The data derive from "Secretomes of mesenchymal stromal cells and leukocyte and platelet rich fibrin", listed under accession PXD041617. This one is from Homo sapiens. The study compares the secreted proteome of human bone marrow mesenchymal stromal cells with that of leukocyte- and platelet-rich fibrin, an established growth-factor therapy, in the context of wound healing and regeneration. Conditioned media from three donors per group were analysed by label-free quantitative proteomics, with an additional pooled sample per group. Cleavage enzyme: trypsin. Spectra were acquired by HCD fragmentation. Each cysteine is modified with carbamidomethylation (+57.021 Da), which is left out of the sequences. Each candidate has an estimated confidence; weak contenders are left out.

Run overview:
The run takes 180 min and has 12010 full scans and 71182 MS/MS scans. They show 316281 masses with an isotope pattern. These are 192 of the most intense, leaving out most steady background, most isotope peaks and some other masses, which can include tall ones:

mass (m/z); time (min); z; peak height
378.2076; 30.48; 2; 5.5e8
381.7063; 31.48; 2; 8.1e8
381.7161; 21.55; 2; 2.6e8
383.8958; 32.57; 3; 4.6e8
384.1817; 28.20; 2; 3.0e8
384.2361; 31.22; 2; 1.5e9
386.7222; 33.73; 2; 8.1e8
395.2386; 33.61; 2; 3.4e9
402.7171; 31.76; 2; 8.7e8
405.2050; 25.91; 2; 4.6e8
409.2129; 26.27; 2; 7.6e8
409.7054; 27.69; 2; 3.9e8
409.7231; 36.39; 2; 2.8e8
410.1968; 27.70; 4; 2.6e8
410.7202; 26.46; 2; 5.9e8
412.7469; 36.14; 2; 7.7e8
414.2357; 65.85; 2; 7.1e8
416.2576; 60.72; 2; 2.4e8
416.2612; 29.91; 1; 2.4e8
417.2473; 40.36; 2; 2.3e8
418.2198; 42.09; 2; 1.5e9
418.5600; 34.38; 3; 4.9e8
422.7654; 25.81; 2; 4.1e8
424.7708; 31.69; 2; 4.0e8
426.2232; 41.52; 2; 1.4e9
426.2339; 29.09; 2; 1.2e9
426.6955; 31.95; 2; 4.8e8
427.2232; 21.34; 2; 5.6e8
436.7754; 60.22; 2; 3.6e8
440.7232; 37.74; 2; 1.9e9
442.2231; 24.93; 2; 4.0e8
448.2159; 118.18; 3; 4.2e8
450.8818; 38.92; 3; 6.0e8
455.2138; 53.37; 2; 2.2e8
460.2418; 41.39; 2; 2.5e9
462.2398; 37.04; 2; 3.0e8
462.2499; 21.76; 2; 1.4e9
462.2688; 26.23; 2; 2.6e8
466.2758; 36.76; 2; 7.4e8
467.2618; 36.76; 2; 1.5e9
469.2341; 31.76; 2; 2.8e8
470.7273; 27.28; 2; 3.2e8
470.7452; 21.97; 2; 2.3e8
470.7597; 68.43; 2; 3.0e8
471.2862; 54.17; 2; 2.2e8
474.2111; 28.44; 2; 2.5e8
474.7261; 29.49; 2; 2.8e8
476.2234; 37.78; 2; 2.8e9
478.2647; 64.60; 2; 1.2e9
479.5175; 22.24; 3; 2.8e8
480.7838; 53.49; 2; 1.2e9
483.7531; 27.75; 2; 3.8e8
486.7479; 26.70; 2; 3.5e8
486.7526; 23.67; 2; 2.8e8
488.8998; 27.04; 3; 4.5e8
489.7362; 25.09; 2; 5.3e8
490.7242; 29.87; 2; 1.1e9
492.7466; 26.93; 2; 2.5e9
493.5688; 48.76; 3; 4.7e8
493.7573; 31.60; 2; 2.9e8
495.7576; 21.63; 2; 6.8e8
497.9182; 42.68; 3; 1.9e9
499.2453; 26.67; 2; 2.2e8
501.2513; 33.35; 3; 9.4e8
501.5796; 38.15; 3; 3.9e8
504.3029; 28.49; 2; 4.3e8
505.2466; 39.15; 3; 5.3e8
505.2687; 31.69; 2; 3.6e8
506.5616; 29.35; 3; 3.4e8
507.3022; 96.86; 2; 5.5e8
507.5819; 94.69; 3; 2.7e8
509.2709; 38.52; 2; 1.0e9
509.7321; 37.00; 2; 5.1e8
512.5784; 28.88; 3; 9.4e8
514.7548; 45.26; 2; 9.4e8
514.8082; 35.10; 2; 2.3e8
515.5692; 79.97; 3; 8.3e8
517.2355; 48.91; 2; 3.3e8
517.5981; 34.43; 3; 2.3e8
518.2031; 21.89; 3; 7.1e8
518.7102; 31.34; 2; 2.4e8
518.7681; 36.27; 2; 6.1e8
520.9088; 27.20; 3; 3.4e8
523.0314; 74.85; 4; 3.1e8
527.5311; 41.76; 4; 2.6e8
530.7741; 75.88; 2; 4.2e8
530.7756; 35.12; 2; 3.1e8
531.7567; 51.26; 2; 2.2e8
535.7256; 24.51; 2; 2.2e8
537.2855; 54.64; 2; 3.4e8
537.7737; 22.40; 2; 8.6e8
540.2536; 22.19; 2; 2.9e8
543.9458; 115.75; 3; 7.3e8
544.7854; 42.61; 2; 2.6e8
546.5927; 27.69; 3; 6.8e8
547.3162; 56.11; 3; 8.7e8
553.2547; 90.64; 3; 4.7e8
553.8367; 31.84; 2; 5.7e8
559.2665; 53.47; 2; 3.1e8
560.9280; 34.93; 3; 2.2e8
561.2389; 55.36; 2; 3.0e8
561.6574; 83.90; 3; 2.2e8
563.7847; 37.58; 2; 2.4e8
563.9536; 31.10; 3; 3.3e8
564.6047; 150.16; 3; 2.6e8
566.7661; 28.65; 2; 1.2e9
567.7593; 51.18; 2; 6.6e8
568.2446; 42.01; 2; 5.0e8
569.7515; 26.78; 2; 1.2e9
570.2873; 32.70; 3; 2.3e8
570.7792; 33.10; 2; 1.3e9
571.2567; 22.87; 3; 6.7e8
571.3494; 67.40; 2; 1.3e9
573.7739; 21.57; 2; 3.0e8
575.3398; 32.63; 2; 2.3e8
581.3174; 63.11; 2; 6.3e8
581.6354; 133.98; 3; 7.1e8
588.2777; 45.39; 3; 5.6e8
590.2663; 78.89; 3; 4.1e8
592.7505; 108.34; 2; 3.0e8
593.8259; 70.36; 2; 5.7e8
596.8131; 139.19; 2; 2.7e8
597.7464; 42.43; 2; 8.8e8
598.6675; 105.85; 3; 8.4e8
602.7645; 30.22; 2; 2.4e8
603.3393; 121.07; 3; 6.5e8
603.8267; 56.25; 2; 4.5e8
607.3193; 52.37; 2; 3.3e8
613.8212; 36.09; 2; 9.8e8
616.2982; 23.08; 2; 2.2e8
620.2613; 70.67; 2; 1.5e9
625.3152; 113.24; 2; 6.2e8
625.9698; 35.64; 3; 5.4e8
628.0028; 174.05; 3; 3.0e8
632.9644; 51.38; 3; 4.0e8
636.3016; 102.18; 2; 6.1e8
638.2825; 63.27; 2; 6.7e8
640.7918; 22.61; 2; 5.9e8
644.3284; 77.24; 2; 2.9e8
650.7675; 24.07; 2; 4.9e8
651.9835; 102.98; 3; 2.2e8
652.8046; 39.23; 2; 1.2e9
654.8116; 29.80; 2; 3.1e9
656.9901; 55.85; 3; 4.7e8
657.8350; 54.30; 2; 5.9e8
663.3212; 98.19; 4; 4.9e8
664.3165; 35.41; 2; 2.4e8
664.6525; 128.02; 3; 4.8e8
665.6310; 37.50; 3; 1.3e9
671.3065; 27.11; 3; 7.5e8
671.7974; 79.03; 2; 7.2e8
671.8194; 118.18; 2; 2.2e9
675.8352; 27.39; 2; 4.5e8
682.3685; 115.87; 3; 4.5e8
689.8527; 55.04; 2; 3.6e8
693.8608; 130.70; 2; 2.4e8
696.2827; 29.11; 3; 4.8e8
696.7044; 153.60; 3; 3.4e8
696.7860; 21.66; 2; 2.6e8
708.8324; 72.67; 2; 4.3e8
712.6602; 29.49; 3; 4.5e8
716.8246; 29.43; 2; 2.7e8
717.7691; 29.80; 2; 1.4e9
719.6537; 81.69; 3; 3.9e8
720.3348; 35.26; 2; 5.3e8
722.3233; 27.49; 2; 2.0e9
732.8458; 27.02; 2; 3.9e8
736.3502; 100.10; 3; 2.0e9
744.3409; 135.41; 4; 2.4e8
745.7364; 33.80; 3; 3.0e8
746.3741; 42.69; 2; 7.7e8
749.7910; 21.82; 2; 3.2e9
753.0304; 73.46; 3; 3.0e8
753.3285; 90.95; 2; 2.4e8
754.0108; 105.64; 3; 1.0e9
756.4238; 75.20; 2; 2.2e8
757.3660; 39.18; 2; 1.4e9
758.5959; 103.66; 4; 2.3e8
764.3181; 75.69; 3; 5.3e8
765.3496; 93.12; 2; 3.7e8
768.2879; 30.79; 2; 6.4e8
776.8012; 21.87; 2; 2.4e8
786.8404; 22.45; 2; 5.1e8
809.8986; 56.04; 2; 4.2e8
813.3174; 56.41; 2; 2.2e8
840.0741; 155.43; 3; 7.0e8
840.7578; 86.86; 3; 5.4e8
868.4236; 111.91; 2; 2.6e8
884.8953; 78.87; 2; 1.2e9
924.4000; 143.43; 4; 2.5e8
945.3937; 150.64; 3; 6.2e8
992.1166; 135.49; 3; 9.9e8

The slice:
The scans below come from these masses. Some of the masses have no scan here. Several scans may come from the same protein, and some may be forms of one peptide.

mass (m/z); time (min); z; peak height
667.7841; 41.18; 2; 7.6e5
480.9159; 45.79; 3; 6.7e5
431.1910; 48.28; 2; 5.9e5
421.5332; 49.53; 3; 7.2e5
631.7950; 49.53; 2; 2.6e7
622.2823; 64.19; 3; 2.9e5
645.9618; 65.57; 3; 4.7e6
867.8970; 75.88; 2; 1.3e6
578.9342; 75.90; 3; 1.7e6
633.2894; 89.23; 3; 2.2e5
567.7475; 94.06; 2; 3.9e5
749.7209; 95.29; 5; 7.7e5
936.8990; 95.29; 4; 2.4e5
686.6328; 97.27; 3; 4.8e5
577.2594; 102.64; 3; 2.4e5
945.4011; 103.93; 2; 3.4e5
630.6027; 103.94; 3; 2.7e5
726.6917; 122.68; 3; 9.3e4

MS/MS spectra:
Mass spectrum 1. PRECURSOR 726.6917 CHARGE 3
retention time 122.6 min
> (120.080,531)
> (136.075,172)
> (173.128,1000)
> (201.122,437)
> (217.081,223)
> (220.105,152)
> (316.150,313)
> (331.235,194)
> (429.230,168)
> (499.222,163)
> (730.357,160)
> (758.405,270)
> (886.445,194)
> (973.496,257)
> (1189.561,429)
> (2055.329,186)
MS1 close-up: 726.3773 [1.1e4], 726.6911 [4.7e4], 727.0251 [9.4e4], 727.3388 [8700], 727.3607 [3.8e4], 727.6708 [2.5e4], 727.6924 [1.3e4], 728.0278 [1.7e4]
Peak assignments:
imm F 120.080
imm Y 136.075
a2 173.128
b2 201.122
internal-SE 217.081
b3 316.150
y3 331.235
b4 429.230
y6 758.405
y8 973.496
y10 1189.561
Hits:
1) SIDIENGFISESQYTYALK - 0.90
Source protein: Complement factor H (CFH, P08603)

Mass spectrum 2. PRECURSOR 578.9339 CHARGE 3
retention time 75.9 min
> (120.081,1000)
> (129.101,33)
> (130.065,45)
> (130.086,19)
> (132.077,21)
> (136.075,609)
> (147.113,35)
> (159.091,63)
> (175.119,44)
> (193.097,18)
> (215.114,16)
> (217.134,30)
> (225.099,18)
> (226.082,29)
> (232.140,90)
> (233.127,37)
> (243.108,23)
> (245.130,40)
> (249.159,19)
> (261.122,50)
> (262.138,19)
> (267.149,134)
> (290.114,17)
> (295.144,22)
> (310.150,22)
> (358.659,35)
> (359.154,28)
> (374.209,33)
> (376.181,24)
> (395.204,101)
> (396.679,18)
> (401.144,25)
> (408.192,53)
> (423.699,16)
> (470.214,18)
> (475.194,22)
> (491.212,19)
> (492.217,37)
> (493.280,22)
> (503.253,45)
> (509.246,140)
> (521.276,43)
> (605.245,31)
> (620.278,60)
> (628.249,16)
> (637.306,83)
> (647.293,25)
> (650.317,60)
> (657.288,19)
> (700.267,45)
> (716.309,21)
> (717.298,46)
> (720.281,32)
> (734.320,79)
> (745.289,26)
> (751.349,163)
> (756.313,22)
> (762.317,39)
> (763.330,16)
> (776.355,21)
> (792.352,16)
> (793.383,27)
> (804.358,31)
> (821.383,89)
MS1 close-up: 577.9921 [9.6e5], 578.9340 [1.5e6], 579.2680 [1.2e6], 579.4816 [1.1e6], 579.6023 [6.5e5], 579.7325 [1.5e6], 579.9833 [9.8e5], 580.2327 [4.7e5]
Peak assignments:
imm F 120.081
imm Y 136.075
y1 175.119
y2-NH3 215.114
a2 217.134
y2 232.140
internal-PY-CO 233.127
internal-NQ 243.108
b2 245.130
internal-PY 261.122
internal-PYL 374.209
y6++ 376.181
y3 395.204
b3 408.192
y4-NH3 492.217
a4 493.280
internal-PYLE 503.253
y4 509.246
b4 521.276
y5-NH3 620.278
y5 637.306
b5 650.317
y6-NH3 734.320
y6 751.349
a7 793.383
b7-NH3 804.358
b7 821.383
Hits:
1) FPYLENGYNQNYGR - 0.99
Source protein: Complement factor H (CFH, P08603) (or a close relative)

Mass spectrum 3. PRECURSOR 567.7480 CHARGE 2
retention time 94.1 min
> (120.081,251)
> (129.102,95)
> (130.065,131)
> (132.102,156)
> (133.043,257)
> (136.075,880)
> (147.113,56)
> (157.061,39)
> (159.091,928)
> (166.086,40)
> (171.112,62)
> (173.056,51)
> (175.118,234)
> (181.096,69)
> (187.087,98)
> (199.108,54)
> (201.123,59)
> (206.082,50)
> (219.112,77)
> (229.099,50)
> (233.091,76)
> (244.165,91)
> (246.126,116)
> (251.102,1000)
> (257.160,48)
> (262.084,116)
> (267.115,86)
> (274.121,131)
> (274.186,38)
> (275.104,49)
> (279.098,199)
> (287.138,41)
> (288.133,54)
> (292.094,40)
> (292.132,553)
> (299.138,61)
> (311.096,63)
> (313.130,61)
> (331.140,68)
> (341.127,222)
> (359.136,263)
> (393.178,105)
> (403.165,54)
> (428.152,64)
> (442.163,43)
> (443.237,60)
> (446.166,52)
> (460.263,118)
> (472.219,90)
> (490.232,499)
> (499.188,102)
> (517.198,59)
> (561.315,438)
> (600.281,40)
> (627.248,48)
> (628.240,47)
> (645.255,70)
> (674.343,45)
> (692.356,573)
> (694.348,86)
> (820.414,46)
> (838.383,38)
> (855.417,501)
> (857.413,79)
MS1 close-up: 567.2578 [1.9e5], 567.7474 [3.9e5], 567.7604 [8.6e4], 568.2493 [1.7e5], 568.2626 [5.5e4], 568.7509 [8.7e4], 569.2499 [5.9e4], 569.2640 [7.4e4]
Peak assignments:
y1 132.102
imm C(cam) 133.043
imm W 159.091
b2 173.056
y2-H2O 274.121
y2 292.132
a3 331.140
b3-H2O 341.127
b3 359.136
y3 393.178
b4-H2O 428.152
b4 446.166
y4-H2O 472.219
y4 490.232
b5-H2O 499.188
b5 517.198
y5-H2O 600.281
b6-H2O 627.248
b6-NH3 628.240
b6 645.255
Hits:
1) DGWSAQPTCI - 0.99
Source protein: Complement factor H (CFH, P08603)

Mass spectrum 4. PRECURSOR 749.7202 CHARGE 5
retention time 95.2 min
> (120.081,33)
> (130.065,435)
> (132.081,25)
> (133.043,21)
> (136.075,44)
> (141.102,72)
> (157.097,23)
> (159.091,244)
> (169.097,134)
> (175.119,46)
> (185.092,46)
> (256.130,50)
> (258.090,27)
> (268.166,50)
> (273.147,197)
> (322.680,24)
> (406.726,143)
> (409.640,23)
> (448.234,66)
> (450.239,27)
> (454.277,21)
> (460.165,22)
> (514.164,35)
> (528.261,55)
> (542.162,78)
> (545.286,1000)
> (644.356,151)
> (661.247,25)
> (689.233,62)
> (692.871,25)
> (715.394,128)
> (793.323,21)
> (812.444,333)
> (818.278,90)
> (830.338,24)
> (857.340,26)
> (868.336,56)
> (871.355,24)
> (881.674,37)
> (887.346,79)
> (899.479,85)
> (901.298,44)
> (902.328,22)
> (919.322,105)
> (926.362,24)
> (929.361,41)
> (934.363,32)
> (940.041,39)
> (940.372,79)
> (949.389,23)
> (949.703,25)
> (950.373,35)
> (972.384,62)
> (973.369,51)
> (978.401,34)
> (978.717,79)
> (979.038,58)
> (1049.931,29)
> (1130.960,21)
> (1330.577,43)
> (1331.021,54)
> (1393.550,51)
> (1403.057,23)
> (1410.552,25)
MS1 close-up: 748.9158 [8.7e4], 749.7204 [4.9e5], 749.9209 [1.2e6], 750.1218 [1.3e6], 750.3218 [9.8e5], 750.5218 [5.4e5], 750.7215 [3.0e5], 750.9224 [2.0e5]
Peak assignments:
imm F 120.081
a1 133.043
imm Y 136.075
internal-PA-CO 141.102
internal-PS-CO 157.097
imm W 159.091
internal-PA 169.097
y1 175.119
internal-PS 185.092
internal-SPA 256.130
internal-PC 258.090
internal-PAV 268.166
y4++ 273.147
y5++ 322.680
y7++ 406.726
b6++ 409.640
y3 448.234
y8++ 450.239
b7++ 460.165
y4-NH3 528.261
b4 542.162
y4 545.286
y5 644.356
b5 689.233
y6 715.394
y7 812.444
b6 818.278
b21+++ 868.336
b22+++ 887.346
y8 899.479
b7 919.322
b16-H2O++ 972.384
b17++ 1049.931
Hits:
1) CDEHFETPSGSYWDHIHCTQDGWSPAVPCLR - 0.99
Source protein: Complement factor H (CFH, P08603)

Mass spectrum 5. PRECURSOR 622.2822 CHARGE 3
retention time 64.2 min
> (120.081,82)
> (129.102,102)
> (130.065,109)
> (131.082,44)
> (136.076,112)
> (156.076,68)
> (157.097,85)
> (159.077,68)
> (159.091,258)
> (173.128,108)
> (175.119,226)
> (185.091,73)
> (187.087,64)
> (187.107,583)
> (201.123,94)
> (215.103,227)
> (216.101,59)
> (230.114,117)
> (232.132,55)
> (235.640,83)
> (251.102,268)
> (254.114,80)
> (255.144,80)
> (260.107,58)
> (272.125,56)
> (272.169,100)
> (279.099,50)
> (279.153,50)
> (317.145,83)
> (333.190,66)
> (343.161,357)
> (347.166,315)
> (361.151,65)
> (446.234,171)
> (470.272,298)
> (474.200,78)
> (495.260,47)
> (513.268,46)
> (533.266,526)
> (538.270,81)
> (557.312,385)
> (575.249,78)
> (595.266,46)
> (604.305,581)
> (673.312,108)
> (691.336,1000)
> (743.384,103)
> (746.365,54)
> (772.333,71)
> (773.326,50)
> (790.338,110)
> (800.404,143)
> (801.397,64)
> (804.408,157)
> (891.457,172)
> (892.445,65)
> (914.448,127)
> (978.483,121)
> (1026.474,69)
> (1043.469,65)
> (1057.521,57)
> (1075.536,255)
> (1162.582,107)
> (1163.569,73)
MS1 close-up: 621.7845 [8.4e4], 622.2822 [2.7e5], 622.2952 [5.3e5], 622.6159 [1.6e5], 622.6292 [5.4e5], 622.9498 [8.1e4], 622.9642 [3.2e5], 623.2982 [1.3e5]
Peak assignments:
imm W 159.091
y1 175.119
b2 230.114
y4++ 235.640
y2-NH3 255.144
y2 272.169
y5++ 279.153
y4 470.272
b5-H2O 513.268
y6 743.384
y7 800.404
y8 914.448
Hits:
1) QTTVTCMENGWSPTPR - 0.99
Source protein: Complement factor H (CFH, P08603)

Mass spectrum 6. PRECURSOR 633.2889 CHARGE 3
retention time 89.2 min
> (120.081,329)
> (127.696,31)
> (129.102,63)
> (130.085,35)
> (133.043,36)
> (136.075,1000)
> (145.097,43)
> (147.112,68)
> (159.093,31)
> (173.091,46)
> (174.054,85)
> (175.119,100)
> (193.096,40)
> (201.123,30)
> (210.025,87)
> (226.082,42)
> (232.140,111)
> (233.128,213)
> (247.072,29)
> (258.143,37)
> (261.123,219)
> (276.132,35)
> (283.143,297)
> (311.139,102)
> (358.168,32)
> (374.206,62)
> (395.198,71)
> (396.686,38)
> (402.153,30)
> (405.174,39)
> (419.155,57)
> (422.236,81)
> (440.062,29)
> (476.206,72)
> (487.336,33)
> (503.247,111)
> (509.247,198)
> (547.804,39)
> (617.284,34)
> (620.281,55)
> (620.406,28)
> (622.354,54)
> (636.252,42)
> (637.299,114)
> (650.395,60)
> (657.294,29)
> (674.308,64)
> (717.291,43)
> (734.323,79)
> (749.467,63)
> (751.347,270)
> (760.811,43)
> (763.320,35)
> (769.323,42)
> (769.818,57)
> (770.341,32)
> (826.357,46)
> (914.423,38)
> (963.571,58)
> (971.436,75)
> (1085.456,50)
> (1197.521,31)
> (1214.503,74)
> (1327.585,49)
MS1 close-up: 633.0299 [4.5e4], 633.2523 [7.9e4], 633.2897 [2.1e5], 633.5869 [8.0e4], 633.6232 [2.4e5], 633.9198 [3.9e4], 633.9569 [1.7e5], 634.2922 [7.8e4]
Against scan 2, the neutral mass is about 163.07 Da heavier. Recurring here: that scan's y1, y2, y3, y4, y5 and y6.
Peak assignments:
imm F 120.081
imm Y 136.075
y1 175.119
y2 232.140
internal-PY-CO 233.128
internal-PY 261.123
a2 283.143
b2 311.139
internal-PYL 374.206
y3 395.198
internal-PYLE 503.247
y4 509.247
y5-NH3 620.281
y5 637.299
internal-PYLENG 674.308
y6-NH3 734.323
y6 751.347
y7 914.423
y8 971.436
y9 1085.456
y10 1214.503
y11 1327.585
Hits:
1) YFPYLENGYNQNYGR - 0.99
Source protein: Complement factor H (CFH, P08603) (or a close relative)

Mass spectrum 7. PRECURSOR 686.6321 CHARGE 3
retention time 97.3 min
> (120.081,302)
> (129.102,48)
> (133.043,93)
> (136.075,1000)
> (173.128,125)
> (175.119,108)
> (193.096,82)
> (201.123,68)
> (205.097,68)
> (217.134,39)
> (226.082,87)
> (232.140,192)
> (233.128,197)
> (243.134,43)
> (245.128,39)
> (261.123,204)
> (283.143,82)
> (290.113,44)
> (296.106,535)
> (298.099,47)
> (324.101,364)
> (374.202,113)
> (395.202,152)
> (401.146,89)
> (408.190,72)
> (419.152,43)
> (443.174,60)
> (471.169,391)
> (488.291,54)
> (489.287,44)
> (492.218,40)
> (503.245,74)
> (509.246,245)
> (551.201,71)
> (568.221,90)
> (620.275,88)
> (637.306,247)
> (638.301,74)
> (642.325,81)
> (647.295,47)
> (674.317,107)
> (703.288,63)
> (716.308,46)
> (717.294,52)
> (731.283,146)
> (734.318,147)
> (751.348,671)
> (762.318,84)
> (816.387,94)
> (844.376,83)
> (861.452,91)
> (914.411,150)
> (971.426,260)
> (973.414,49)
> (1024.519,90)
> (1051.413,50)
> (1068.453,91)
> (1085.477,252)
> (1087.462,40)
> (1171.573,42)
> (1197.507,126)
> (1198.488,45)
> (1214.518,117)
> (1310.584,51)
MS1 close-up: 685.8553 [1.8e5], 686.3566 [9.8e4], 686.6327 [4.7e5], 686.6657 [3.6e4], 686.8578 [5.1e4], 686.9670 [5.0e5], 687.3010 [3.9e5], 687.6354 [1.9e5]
Relative to scan 6, the neutral mass is about 160.03 Da heavier. Recurring here: that scan's y3, y4, y5, y6, y7, y8, y9 and y10. Moved by the same mass: scan 6's b2 to 471.169 (b3 here).
Peak assignments:
imm F 120.081
a1 133.043
imm Y 136.075
y1 175.119
internal-FP-CO 217.134
y2 232.140
internal-PY-CO 233.128
internal-LE 243.134
internal-FP 245.128
internal-PY 261.123
a2 296.106
b2 324.101
y3 395.202
internal-YFP 408.190
a3 443.174
b3 471.169
y4-NH3 492.218
y4 509.246
b4 568.221
y5-NH3 620.275
y5 637.306
internal-PYLENG 674.317
a5 703.288
b5 731.283
y6-NH3 734.318
y6 751.348
b6 844.376
y7 914.411
y8 971.426
b7 973.414
y9-NH3 1068.453
y9 1085.477
b8 1087.462
y10 1214.518
y11-NH3 1310.584
Hits:
1) CYFPYLENGYNQNYGR - 0.99
Source protein: Complement factor H (CFH, P08603) (or a close relative)

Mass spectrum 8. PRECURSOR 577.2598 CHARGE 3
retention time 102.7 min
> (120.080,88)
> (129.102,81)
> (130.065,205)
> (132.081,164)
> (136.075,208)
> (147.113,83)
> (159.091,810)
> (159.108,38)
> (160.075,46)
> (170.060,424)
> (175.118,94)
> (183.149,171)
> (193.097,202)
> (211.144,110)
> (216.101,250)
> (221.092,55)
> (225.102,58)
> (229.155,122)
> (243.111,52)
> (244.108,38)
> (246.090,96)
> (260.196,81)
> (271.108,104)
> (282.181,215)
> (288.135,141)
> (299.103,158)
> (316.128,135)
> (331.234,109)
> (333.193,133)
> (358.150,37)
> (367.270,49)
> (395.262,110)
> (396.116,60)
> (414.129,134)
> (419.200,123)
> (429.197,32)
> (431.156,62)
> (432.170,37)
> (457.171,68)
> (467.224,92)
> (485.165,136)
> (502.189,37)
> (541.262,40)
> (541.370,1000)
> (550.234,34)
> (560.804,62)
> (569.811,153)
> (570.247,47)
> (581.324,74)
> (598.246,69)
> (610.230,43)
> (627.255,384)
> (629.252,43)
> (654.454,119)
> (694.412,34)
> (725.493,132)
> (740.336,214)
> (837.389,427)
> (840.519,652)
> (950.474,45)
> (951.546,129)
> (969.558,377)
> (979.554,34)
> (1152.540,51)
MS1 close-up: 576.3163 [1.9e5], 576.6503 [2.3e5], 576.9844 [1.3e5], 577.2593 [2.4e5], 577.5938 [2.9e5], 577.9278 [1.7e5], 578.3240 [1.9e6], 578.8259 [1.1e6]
Peak assignments:
imm Y 136.075
imm W 159.091
y1 175.118
a2 193.097
b2 221.092
internal-NGW 358.150
y6++ 419.200
y3 467.224
y4-NH3 610.230
y4 627.255
y5 740.336
y6 837.389
y7 950.474
y9 1152.540
Hits:
1) GYNGWSDLPICYER - 0.99
Source protein: Complement factor H (CFH, P08603)

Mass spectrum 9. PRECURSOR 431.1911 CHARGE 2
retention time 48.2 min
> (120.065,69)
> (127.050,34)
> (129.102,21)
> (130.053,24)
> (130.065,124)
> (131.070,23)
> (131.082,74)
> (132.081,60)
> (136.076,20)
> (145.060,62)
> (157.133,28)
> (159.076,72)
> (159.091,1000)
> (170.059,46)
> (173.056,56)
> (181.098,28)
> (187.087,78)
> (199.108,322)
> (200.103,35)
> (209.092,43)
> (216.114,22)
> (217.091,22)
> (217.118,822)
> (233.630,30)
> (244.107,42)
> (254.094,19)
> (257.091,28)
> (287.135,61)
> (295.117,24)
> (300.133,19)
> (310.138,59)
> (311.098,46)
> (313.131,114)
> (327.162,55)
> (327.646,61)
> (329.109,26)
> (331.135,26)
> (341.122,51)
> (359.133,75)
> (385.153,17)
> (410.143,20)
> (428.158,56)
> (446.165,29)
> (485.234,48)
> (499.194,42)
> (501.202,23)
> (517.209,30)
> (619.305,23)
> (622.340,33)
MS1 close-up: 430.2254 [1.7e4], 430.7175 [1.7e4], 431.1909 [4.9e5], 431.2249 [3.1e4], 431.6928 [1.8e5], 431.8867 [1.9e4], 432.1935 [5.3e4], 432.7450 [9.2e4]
Compared with scan 3, the neutral mass is about 273.11 Da lighter. The peaks in common include that scan's b2, b3, b4 and b5. Moved by the same mass: scan 3's y3 to 120.065 (y1 here), y4 to 217.118 (y2 here).
Peak assignments:
y1 120.065
internal-SA-CO 131.082
a2 145.060
internal-SA 159.076
imm W 159.091
b2 173.056
y2-H2O 199.108
internal-AQ 200.103
internal-GW-CO 216.114
y2 217.118
internal-GW 244.107
internal-SAQ 287.135
y3-H2O 327.162
a3 331.135
b3-H2O 341.122
b3 359.133
b4-H2O 428.158
b4 446.165
y5-H2O 485.234
b5-H2O 499.194
b5 517.209
Hits:
1) DGWSAQPT - 0.99
Source protein: Complement factor H (CFH, P08603)

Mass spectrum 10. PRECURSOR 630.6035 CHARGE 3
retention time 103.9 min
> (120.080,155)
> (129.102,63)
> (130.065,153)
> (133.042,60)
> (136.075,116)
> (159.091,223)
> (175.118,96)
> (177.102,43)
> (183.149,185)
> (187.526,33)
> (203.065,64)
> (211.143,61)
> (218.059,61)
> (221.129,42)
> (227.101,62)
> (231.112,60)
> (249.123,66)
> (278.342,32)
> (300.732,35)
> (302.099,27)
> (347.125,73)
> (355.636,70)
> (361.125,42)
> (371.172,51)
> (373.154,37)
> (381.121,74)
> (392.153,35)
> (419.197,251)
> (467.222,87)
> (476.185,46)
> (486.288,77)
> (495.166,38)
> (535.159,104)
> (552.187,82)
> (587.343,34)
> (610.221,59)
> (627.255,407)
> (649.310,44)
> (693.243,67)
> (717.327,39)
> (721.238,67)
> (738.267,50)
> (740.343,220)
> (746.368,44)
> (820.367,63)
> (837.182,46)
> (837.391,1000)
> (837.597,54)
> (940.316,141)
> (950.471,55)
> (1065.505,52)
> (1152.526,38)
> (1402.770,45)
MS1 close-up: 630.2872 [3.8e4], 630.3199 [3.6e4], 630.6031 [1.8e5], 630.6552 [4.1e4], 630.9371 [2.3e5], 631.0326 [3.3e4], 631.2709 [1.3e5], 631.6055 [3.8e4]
Against scan 8, this peptide measures about 160.03 Da heavier. The peaks in common include scan 8's y1, y3, y4, y5, y6, y6++, y7 and y9. Moved by the same mass: that scan's b2 to 381.121 (b3 here).
Peak assignments:
a1 133.042
imm Y 136.075
imm W 159.091
y1 175.118
internal-LP-CO 183.149
internal-SD 203.065
internal-LP 211.143
b2 218.059
internal-PIC 371.172
b3 381.121
internal-GYNG 392.153
y6++ 419.197
y3 467.222
b4 495.166
b5-NH3 535.159
b5 552.187
y4-NH3 610.221
y4 627.255
b6-NH3 721.238
b6 738.267
y5 740.343
y6-NH3 820.367
y6 837.391
b8 940.316
y7 950.471
y8 1065.505
y9 1152.526
Hits:
1) CGYNGWSDLPICYER - 0.99
Source protein: Complement factor H (CFH, P08603)

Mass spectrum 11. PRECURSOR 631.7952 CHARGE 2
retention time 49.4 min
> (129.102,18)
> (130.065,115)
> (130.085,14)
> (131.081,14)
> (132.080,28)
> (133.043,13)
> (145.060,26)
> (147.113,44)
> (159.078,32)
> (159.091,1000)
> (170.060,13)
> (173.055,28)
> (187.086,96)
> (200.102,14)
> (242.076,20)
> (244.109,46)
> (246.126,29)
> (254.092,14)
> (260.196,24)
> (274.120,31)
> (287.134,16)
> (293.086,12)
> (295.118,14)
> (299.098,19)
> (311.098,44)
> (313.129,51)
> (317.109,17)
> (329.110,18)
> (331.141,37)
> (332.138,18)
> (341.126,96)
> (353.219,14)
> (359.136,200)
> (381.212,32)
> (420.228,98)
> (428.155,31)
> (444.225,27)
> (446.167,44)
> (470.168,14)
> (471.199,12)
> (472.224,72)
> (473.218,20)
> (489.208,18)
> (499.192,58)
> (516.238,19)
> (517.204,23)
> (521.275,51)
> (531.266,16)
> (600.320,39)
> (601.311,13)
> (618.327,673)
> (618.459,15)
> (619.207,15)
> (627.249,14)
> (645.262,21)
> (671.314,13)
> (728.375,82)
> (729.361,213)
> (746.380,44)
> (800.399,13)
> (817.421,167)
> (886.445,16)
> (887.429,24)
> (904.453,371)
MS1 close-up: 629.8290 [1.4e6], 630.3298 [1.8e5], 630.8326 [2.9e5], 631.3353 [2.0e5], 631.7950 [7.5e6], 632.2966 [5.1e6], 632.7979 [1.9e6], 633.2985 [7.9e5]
Compared with scan 3, the neutral mass is about 128.09 Da heavier. The peaks in common include that scan's b2, b3, b4, b5 and b6. Moved by the same mass: scan 3's y1 to 260.196 (y2 here), y2 to 420.228 (y3 here), y3 to 521.275 (y4 here), y4 to 618.327 (y5 here).
Peak assignments:
y1-H2O 129.102
y1-NH3 130.085
internal-SA-CO 131.081
imm C(cam) 133.043
a2 145.060
y1 147.113
internal-SA 159.078
imm W 159.091
b2 173.055
internal-AQ 200.102
internal-GW 244.109
y2 260.196
internal-WS 274.120
internal-SAQ 287.134
a3 331.141
b3-H2O 341.126
b3 359.136
y3 420.228
b4-H2O 428.155
b4 446.167
internal-PTCI 472.224
a5 489.208
b5-H2O 499.192
b5 517.204
y4 521.275
y5-H2O 600.320
y5 618.327
b6-H2O 627.249
b6 645.262
y6-H2O 728.375
y6-NH3 729.361
y6 746.380
y7-NH3 800.399
y7 817.421
y8-H2O 886.445
y8-NH3 887.429
y8 904.453
Hits:
1) DGWSAQPTCIK - 0.99
Source protein: Complement factor H (CFH, P08603)

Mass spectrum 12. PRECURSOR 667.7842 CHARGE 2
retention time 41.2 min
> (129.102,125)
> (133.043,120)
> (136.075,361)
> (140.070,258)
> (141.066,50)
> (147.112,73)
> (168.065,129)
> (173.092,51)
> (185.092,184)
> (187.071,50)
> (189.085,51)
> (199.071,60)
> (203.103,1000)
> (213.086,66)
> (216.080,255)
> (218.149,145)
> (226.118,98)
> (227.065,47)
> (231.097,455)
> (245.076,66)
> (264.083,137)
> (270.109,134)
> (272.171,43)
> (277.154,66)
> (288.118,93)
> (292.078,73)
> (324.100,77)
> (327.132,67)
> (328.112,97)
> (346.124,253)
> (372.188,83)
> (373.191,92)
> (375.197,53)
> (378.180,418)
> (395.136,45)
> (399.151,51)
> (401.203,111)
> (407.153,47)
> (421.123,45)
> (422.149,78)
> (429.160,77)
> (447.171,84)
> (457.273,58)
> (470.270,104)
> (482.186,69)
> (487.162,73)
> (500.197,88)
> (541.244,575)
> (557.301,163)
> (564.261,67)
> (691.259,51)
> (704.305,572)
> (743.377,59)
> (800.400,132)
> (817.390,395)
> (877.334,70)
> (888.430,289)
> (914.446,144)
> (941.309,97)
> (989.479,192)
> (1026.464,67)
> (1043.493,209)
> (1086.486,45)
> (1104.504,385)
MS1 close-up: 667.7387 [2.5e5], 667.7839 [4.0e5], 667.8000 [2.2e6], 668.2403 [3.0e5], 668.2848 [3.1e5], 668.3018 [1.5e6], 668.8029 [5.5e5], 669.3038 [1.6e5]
Against scan 5, this peptide measures about 530.27 Da lighter. Recurring here: scan 5's y2, y4, y6, y7 and y8.
Peak assignments:
a1 133.043
a2 264.083
y2 272.171
b2 292.078
b3 421.123
y4 470.270
y5 557.301
y6 743.377
y7 800.400
y8 914.446
y9-NH3 1026.464
y9 1043.493
Hits:
1) CMENGWSPTPR - 0.90
Source protein: Complement factor H (CFH, P08603)

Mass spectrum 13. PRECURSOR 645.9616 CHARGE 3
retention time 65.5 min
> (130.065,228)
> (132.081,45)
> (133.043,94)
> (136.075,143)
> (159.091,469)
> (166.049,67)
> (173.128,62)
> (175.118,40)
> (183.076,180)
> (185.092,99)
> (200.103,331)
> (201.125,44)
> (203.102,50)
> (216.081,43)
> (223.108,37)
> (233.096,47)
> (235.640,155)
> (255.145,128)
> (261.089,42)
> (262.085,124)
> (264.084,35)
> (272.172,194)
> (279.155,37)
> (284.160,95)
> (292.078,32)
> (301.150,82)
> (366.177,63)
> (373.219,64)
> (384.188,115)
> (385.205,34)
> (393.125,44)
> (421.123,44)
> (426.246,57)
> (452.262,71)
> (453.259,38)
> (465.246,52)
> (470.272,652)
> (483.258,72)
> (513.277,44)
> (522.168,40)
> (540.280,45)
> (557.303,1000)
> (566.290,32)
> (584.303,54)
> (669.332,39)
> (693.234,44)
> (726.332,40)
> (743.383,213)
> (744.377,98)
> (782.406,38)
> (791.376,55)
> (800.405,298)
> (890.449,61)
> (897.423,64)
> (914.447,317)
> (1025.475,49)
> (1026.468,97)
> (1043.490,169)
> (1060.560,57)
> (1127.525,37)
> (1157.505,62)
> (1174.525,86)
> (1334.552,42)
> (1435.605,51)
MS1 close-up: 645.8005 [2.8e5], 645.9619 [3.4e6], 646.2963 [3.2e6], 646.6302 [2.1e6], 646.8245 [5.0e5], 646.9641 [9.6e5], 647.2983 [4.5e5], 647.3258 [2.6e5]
Compared with scan 5, the neutral mass is about 71.04 Da heavier. Shared peaks include scan 5's y1, y2, y4, y4++, y5++, y6, y7 and y8. Moved by the same mass: that scan's b2 to 301.150 (b3 here).
Peak assignments:
imm C(cam) 133.043
imm W 159.091
internal-TV-CO 173.128
y1 175.118
b2-NH3 183.076
internal-SP 185.092
b2 200.103
internal-TV 201.125
internal-TT 203.102
internal-ME-CO 233.096
y4++ 235.640
y2-NH3 255.145
internal-ME 261.089
internal-TC 262.085
internal-CM-CO 264.084
y2 272.172
y5++ 279.155
internal-CM 292.078
b3 301.150
y3 373.219
b4-H2O 384.188
internal-TCM 393.125
internal-CME 421.123
y4-H2O 452.262
y4 470.272
b5-H2O 483.258
internal-TCME 522.168
y5-NH3 540.280
y5 557.303
b6-H2O 584.303
y6 743.383
y7 800.405
y8-NH3 897.423
y8 914.447
y9-H2O 1025.475
y9-NH3 1026.468
y9 1043.490
y10-NH3 1157.505
y10 1174.525
y11 1334.552
y12 1435.605
Hits:
1) AQTTVTCMENGWSPTPR - 0.99
Source protein: Complement factor H (CFH, P08603)

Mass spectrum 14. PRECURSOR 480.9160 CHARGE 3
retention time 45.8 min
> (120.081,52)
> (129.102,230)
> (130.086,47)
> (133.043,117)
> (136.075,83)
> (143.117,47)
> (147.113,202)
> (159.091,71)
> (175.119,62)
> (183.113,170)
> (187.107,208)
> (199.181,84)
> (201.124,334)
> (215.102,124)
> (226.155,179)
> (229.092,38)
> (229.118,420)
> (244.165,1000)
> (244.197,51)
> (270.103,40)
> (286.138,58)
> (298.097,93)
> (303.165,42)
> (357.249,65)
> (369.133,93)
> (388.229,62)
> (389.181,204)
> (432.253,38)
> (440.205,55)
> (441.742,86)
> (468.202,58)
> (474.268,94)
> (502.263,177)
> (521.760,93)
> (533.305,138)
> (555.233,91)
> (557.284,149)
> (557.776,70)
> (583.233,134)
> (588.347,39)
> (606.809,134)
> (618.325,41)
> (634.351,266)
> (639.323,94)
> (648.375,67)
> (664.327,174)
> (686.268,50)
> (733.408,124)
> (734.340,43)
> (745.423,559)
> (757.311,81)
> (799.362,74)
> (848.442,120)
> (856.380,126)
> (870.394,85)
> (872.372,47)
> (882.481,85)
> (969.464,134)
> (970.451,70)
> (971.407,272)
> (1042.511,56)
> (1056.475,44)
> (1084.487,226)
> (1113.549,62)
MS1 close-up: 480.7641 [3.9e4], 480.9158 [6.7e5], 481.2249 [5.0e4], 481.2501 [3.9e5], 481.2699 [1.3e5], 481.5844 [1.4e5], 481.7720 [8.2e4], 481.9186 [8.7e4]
Peak assignments:
y1-H2O 129.102
y1-NH3 130.086
imm C(cam) 133.043
imm Y 136.075
y1 147.113
internal-DV-CO 187.107
a2 201.124
internal-DV 215.102
y2-H2O 226.155
b2 229.118
y2 244.165
internal-CH-CO 270.103
internal-DVA 286.138
internal-CH 298.097
y3 357.249
internal-ACH 369.133
internal-PGYA 389.181
y8++ 441.742
internal-VACH 468.202
internal-PGYAL 502.263
y9++ 521.760
y10++ 557.284
y11++ 606.809
y6 648.375
y12++ 664.327
y7 745.423
y8 882.481
y9 1042.511
b10 1084.487
y10 1113.549
Hits:
1) IDVACHPGYALPK - 0.99
Source protein: Complement factor H (CFH, P08603)

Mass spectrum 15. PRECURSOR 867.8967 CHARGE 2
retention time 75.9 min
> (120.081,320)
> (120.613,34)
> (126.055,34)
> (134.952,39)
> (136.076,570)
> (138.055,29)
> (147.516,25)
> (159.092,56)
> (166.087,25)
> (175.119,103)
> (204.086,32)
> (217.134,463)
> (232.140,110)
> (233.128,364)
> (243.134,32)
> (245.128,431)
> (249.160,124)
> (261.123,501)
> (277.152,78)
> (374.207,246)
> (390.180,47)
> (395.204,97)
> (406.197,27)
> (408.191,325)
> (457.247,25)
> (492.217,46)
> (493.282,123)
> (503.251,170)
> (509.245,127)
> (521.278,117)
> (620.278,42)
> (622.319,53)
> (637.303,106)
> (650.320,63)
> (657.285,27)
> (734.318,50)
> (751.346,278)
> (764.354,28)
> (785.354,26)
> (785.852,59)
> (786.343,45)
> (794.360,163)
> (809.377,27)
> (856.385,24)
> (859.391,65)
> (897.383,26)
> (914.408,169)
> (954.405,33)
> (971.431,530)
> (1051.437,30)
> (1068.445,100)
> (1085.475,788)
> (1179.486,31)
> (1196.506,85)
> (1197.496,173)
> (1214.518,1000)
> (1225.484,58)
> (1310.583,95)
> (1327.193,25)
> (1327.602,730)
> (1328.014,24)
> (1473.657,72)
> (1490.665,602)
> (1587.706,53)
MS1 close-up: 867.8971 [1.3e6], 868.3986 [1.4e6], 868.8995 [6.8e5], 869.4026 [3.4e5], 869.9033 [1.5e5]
The same neutral mass as scan 2, at another charge and at about the same time. Shared peaks include that scan's b4, b5, y1, y2, y3, y4, y5 and y6.
Peak assignments:
imm F 120.081
imm Y 136.076
y1 175.119
a2 217.134
y2 232.140
internal-PY-CO 233.128
internal-LE 243.134
b2 245.128
internal-YL-CO 249.160
internal-PY 261.123
internal-YL 277.152
internal-PYL 374.207
b3-H2O 390.180
y3 395.204
internal-YLE 406.197
b3 408.191
y4-NH3 492.217
a4 493.282
internal-PYLE 503.251
y4 509.245
b4 521.278
y5-NH3 620.278
a5 622.319
y5 637.303
b5 650.320
y6-NH3 734.318
y6 751.346
b6 764.354
y13-H2O++ 785.354
y13-NH3++ 785.852
y13++ 794.360
precursor-NH3++ 859.391
y7-NH3 897.383
y7 914.408
y8-NH3 954.405
y8 971.431
y9-NH3 1068.445
y9 1085.475
y10-H2O 1196.506
y10-NH3 1197.496
y10 1214.518
y11-NH3 1310.583
y11 1327.602
y12 1490.665
y13 1587.706
Hits:
1) FPYLENGYNQNYGR - 0.99
Source protein: Complement factor H (CFH, P08603) (or a close relative)

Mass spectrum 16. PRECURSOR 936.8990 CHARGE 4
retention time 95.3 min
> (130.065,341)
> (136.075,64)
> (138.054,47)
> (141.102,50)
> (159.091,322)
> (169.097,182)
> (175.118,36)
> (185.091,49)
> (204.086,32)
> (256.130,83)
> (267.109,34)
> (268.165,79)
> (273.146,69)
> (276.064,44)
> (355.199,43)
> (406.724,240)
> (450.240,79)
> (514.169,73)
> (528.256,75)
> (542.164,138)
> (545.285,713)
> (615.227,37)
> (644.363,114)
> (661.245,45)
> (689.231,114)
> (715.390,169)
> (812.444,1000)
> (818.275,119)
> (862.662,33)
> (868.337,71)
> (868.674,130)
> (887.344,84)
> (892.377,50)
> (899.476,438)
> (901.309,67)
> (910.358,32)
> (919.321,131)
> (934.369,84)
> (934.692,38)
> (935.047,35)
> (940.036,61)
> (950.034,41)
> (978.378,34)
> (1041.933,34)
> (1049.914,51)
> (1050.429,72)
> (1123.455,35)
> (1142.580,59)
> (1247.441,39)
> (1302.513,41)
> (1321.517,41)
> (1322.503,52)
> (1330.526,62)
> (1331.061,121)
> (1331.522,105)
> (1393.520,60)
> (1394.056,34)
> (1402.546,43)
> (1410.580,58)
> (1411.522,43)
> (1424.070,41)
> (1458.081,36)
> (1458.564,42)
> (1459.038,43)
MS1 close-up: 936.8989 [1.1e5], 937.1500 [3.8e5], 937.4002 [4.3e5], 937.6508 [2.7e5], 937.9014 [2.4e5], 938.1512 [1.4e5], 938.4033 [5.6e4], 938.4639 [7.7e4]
Same neutral mass as scan 4, in a different charge state and at about the same time. The peaks in common include scan 4's y1, y4, y4++, y6, y7, y7++, y8 and y8++.
Peak assignments:
imm Y 136.075
internal-PA-CO 141.102
imm W 159.091
internal-PA 169.097
y1 175.118
internal-PS 185.091
internal-SPA 256.130
internal-EH 267.109
internal-PAV 268.165
y4++ 273.146
b2 276.064
internal-SPAV 355.199
y7++ 406.724
y8++ 450.240
a4 514.169
y4-NH3 528.256
b4 542.164
y4 545.285
b11-H2O++ 615.227
b5 689.231
y6 715.390
y7 812.444
b6 818.275
b21+++ 868.337
b21+++ isotope 868.674
b22+++ 887.344
y8 899.476
b7-H2O 901.309
b7 919.321
b24+++ 978.378
b17++ 1049.914
y10 1142.580
b22-H2O++ 1321.517
b24-NH3++ 1458.564
Hits:
1) CDEHFETPSGSYWDHIHCTQDGWSPAVPCLR - 0.99
Source protein: Complement factor H (CFH, P08603)

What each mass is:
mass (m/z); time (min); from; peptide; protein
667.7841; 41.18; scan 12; CMENGWSPTPR; CFH
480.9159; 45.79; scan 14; IDVACHPGYALPK; CFH
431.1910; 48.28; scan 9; DGWSAQPT; CFH
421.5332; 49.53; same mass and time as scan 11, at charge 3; DGWSAQPTCIK; CFH
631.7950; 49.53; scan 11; DGWSAQPTCIK; CFH
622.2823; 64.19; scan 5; QTTVTCMENGWSPTPR; CFH
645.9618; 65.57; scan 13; AQTTVTCMENGWSPTPR; CFH
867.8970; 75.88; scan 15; FPYLENGYNQNYGR; CFH (or a close relative)
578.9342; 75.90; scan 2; FPYLENGYNQNYGR; CFH (or a close relative)
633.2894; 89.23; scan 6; YFPYLENGYNQNYGR; CFH (or a close relative)
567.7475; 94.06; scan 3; DGWSAQPTCI; CFH
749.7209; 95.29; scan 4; CDEHFETPSGSYWDHIHCTQDGWSPAVPCLR; CFH
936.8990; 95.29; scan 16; CDEHFETPSGSYWDHIHCTQDGWSPAVPCLR; CFH
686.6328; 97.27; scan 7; CYFPYLENGYNQNYGR; CFH (or a close relative)
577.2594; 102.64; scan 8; GYNGWSDLPICYER; CFH
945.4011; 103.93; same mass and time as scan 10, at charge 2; CGYNGWSDLPICYER; CFH
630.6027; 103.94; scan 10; CGYNGWSDLPICYER; CFH
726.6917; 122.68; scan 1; SIDIENGFISESQYTYALK; CFH

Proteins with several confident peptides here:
- Scans 1, 2, 3, 4, 5, 6, 7, 8, 9, 10, 11, 12, 13, 14, 15 and 16: 14 peptides of Complement factor H (CFH, P08603). These scans cover residues 357-387, 389-404, 412-441, 452-470, 497-507 and 553-567 of its 1231 residues. 3 of the peptides could also come from a close relative.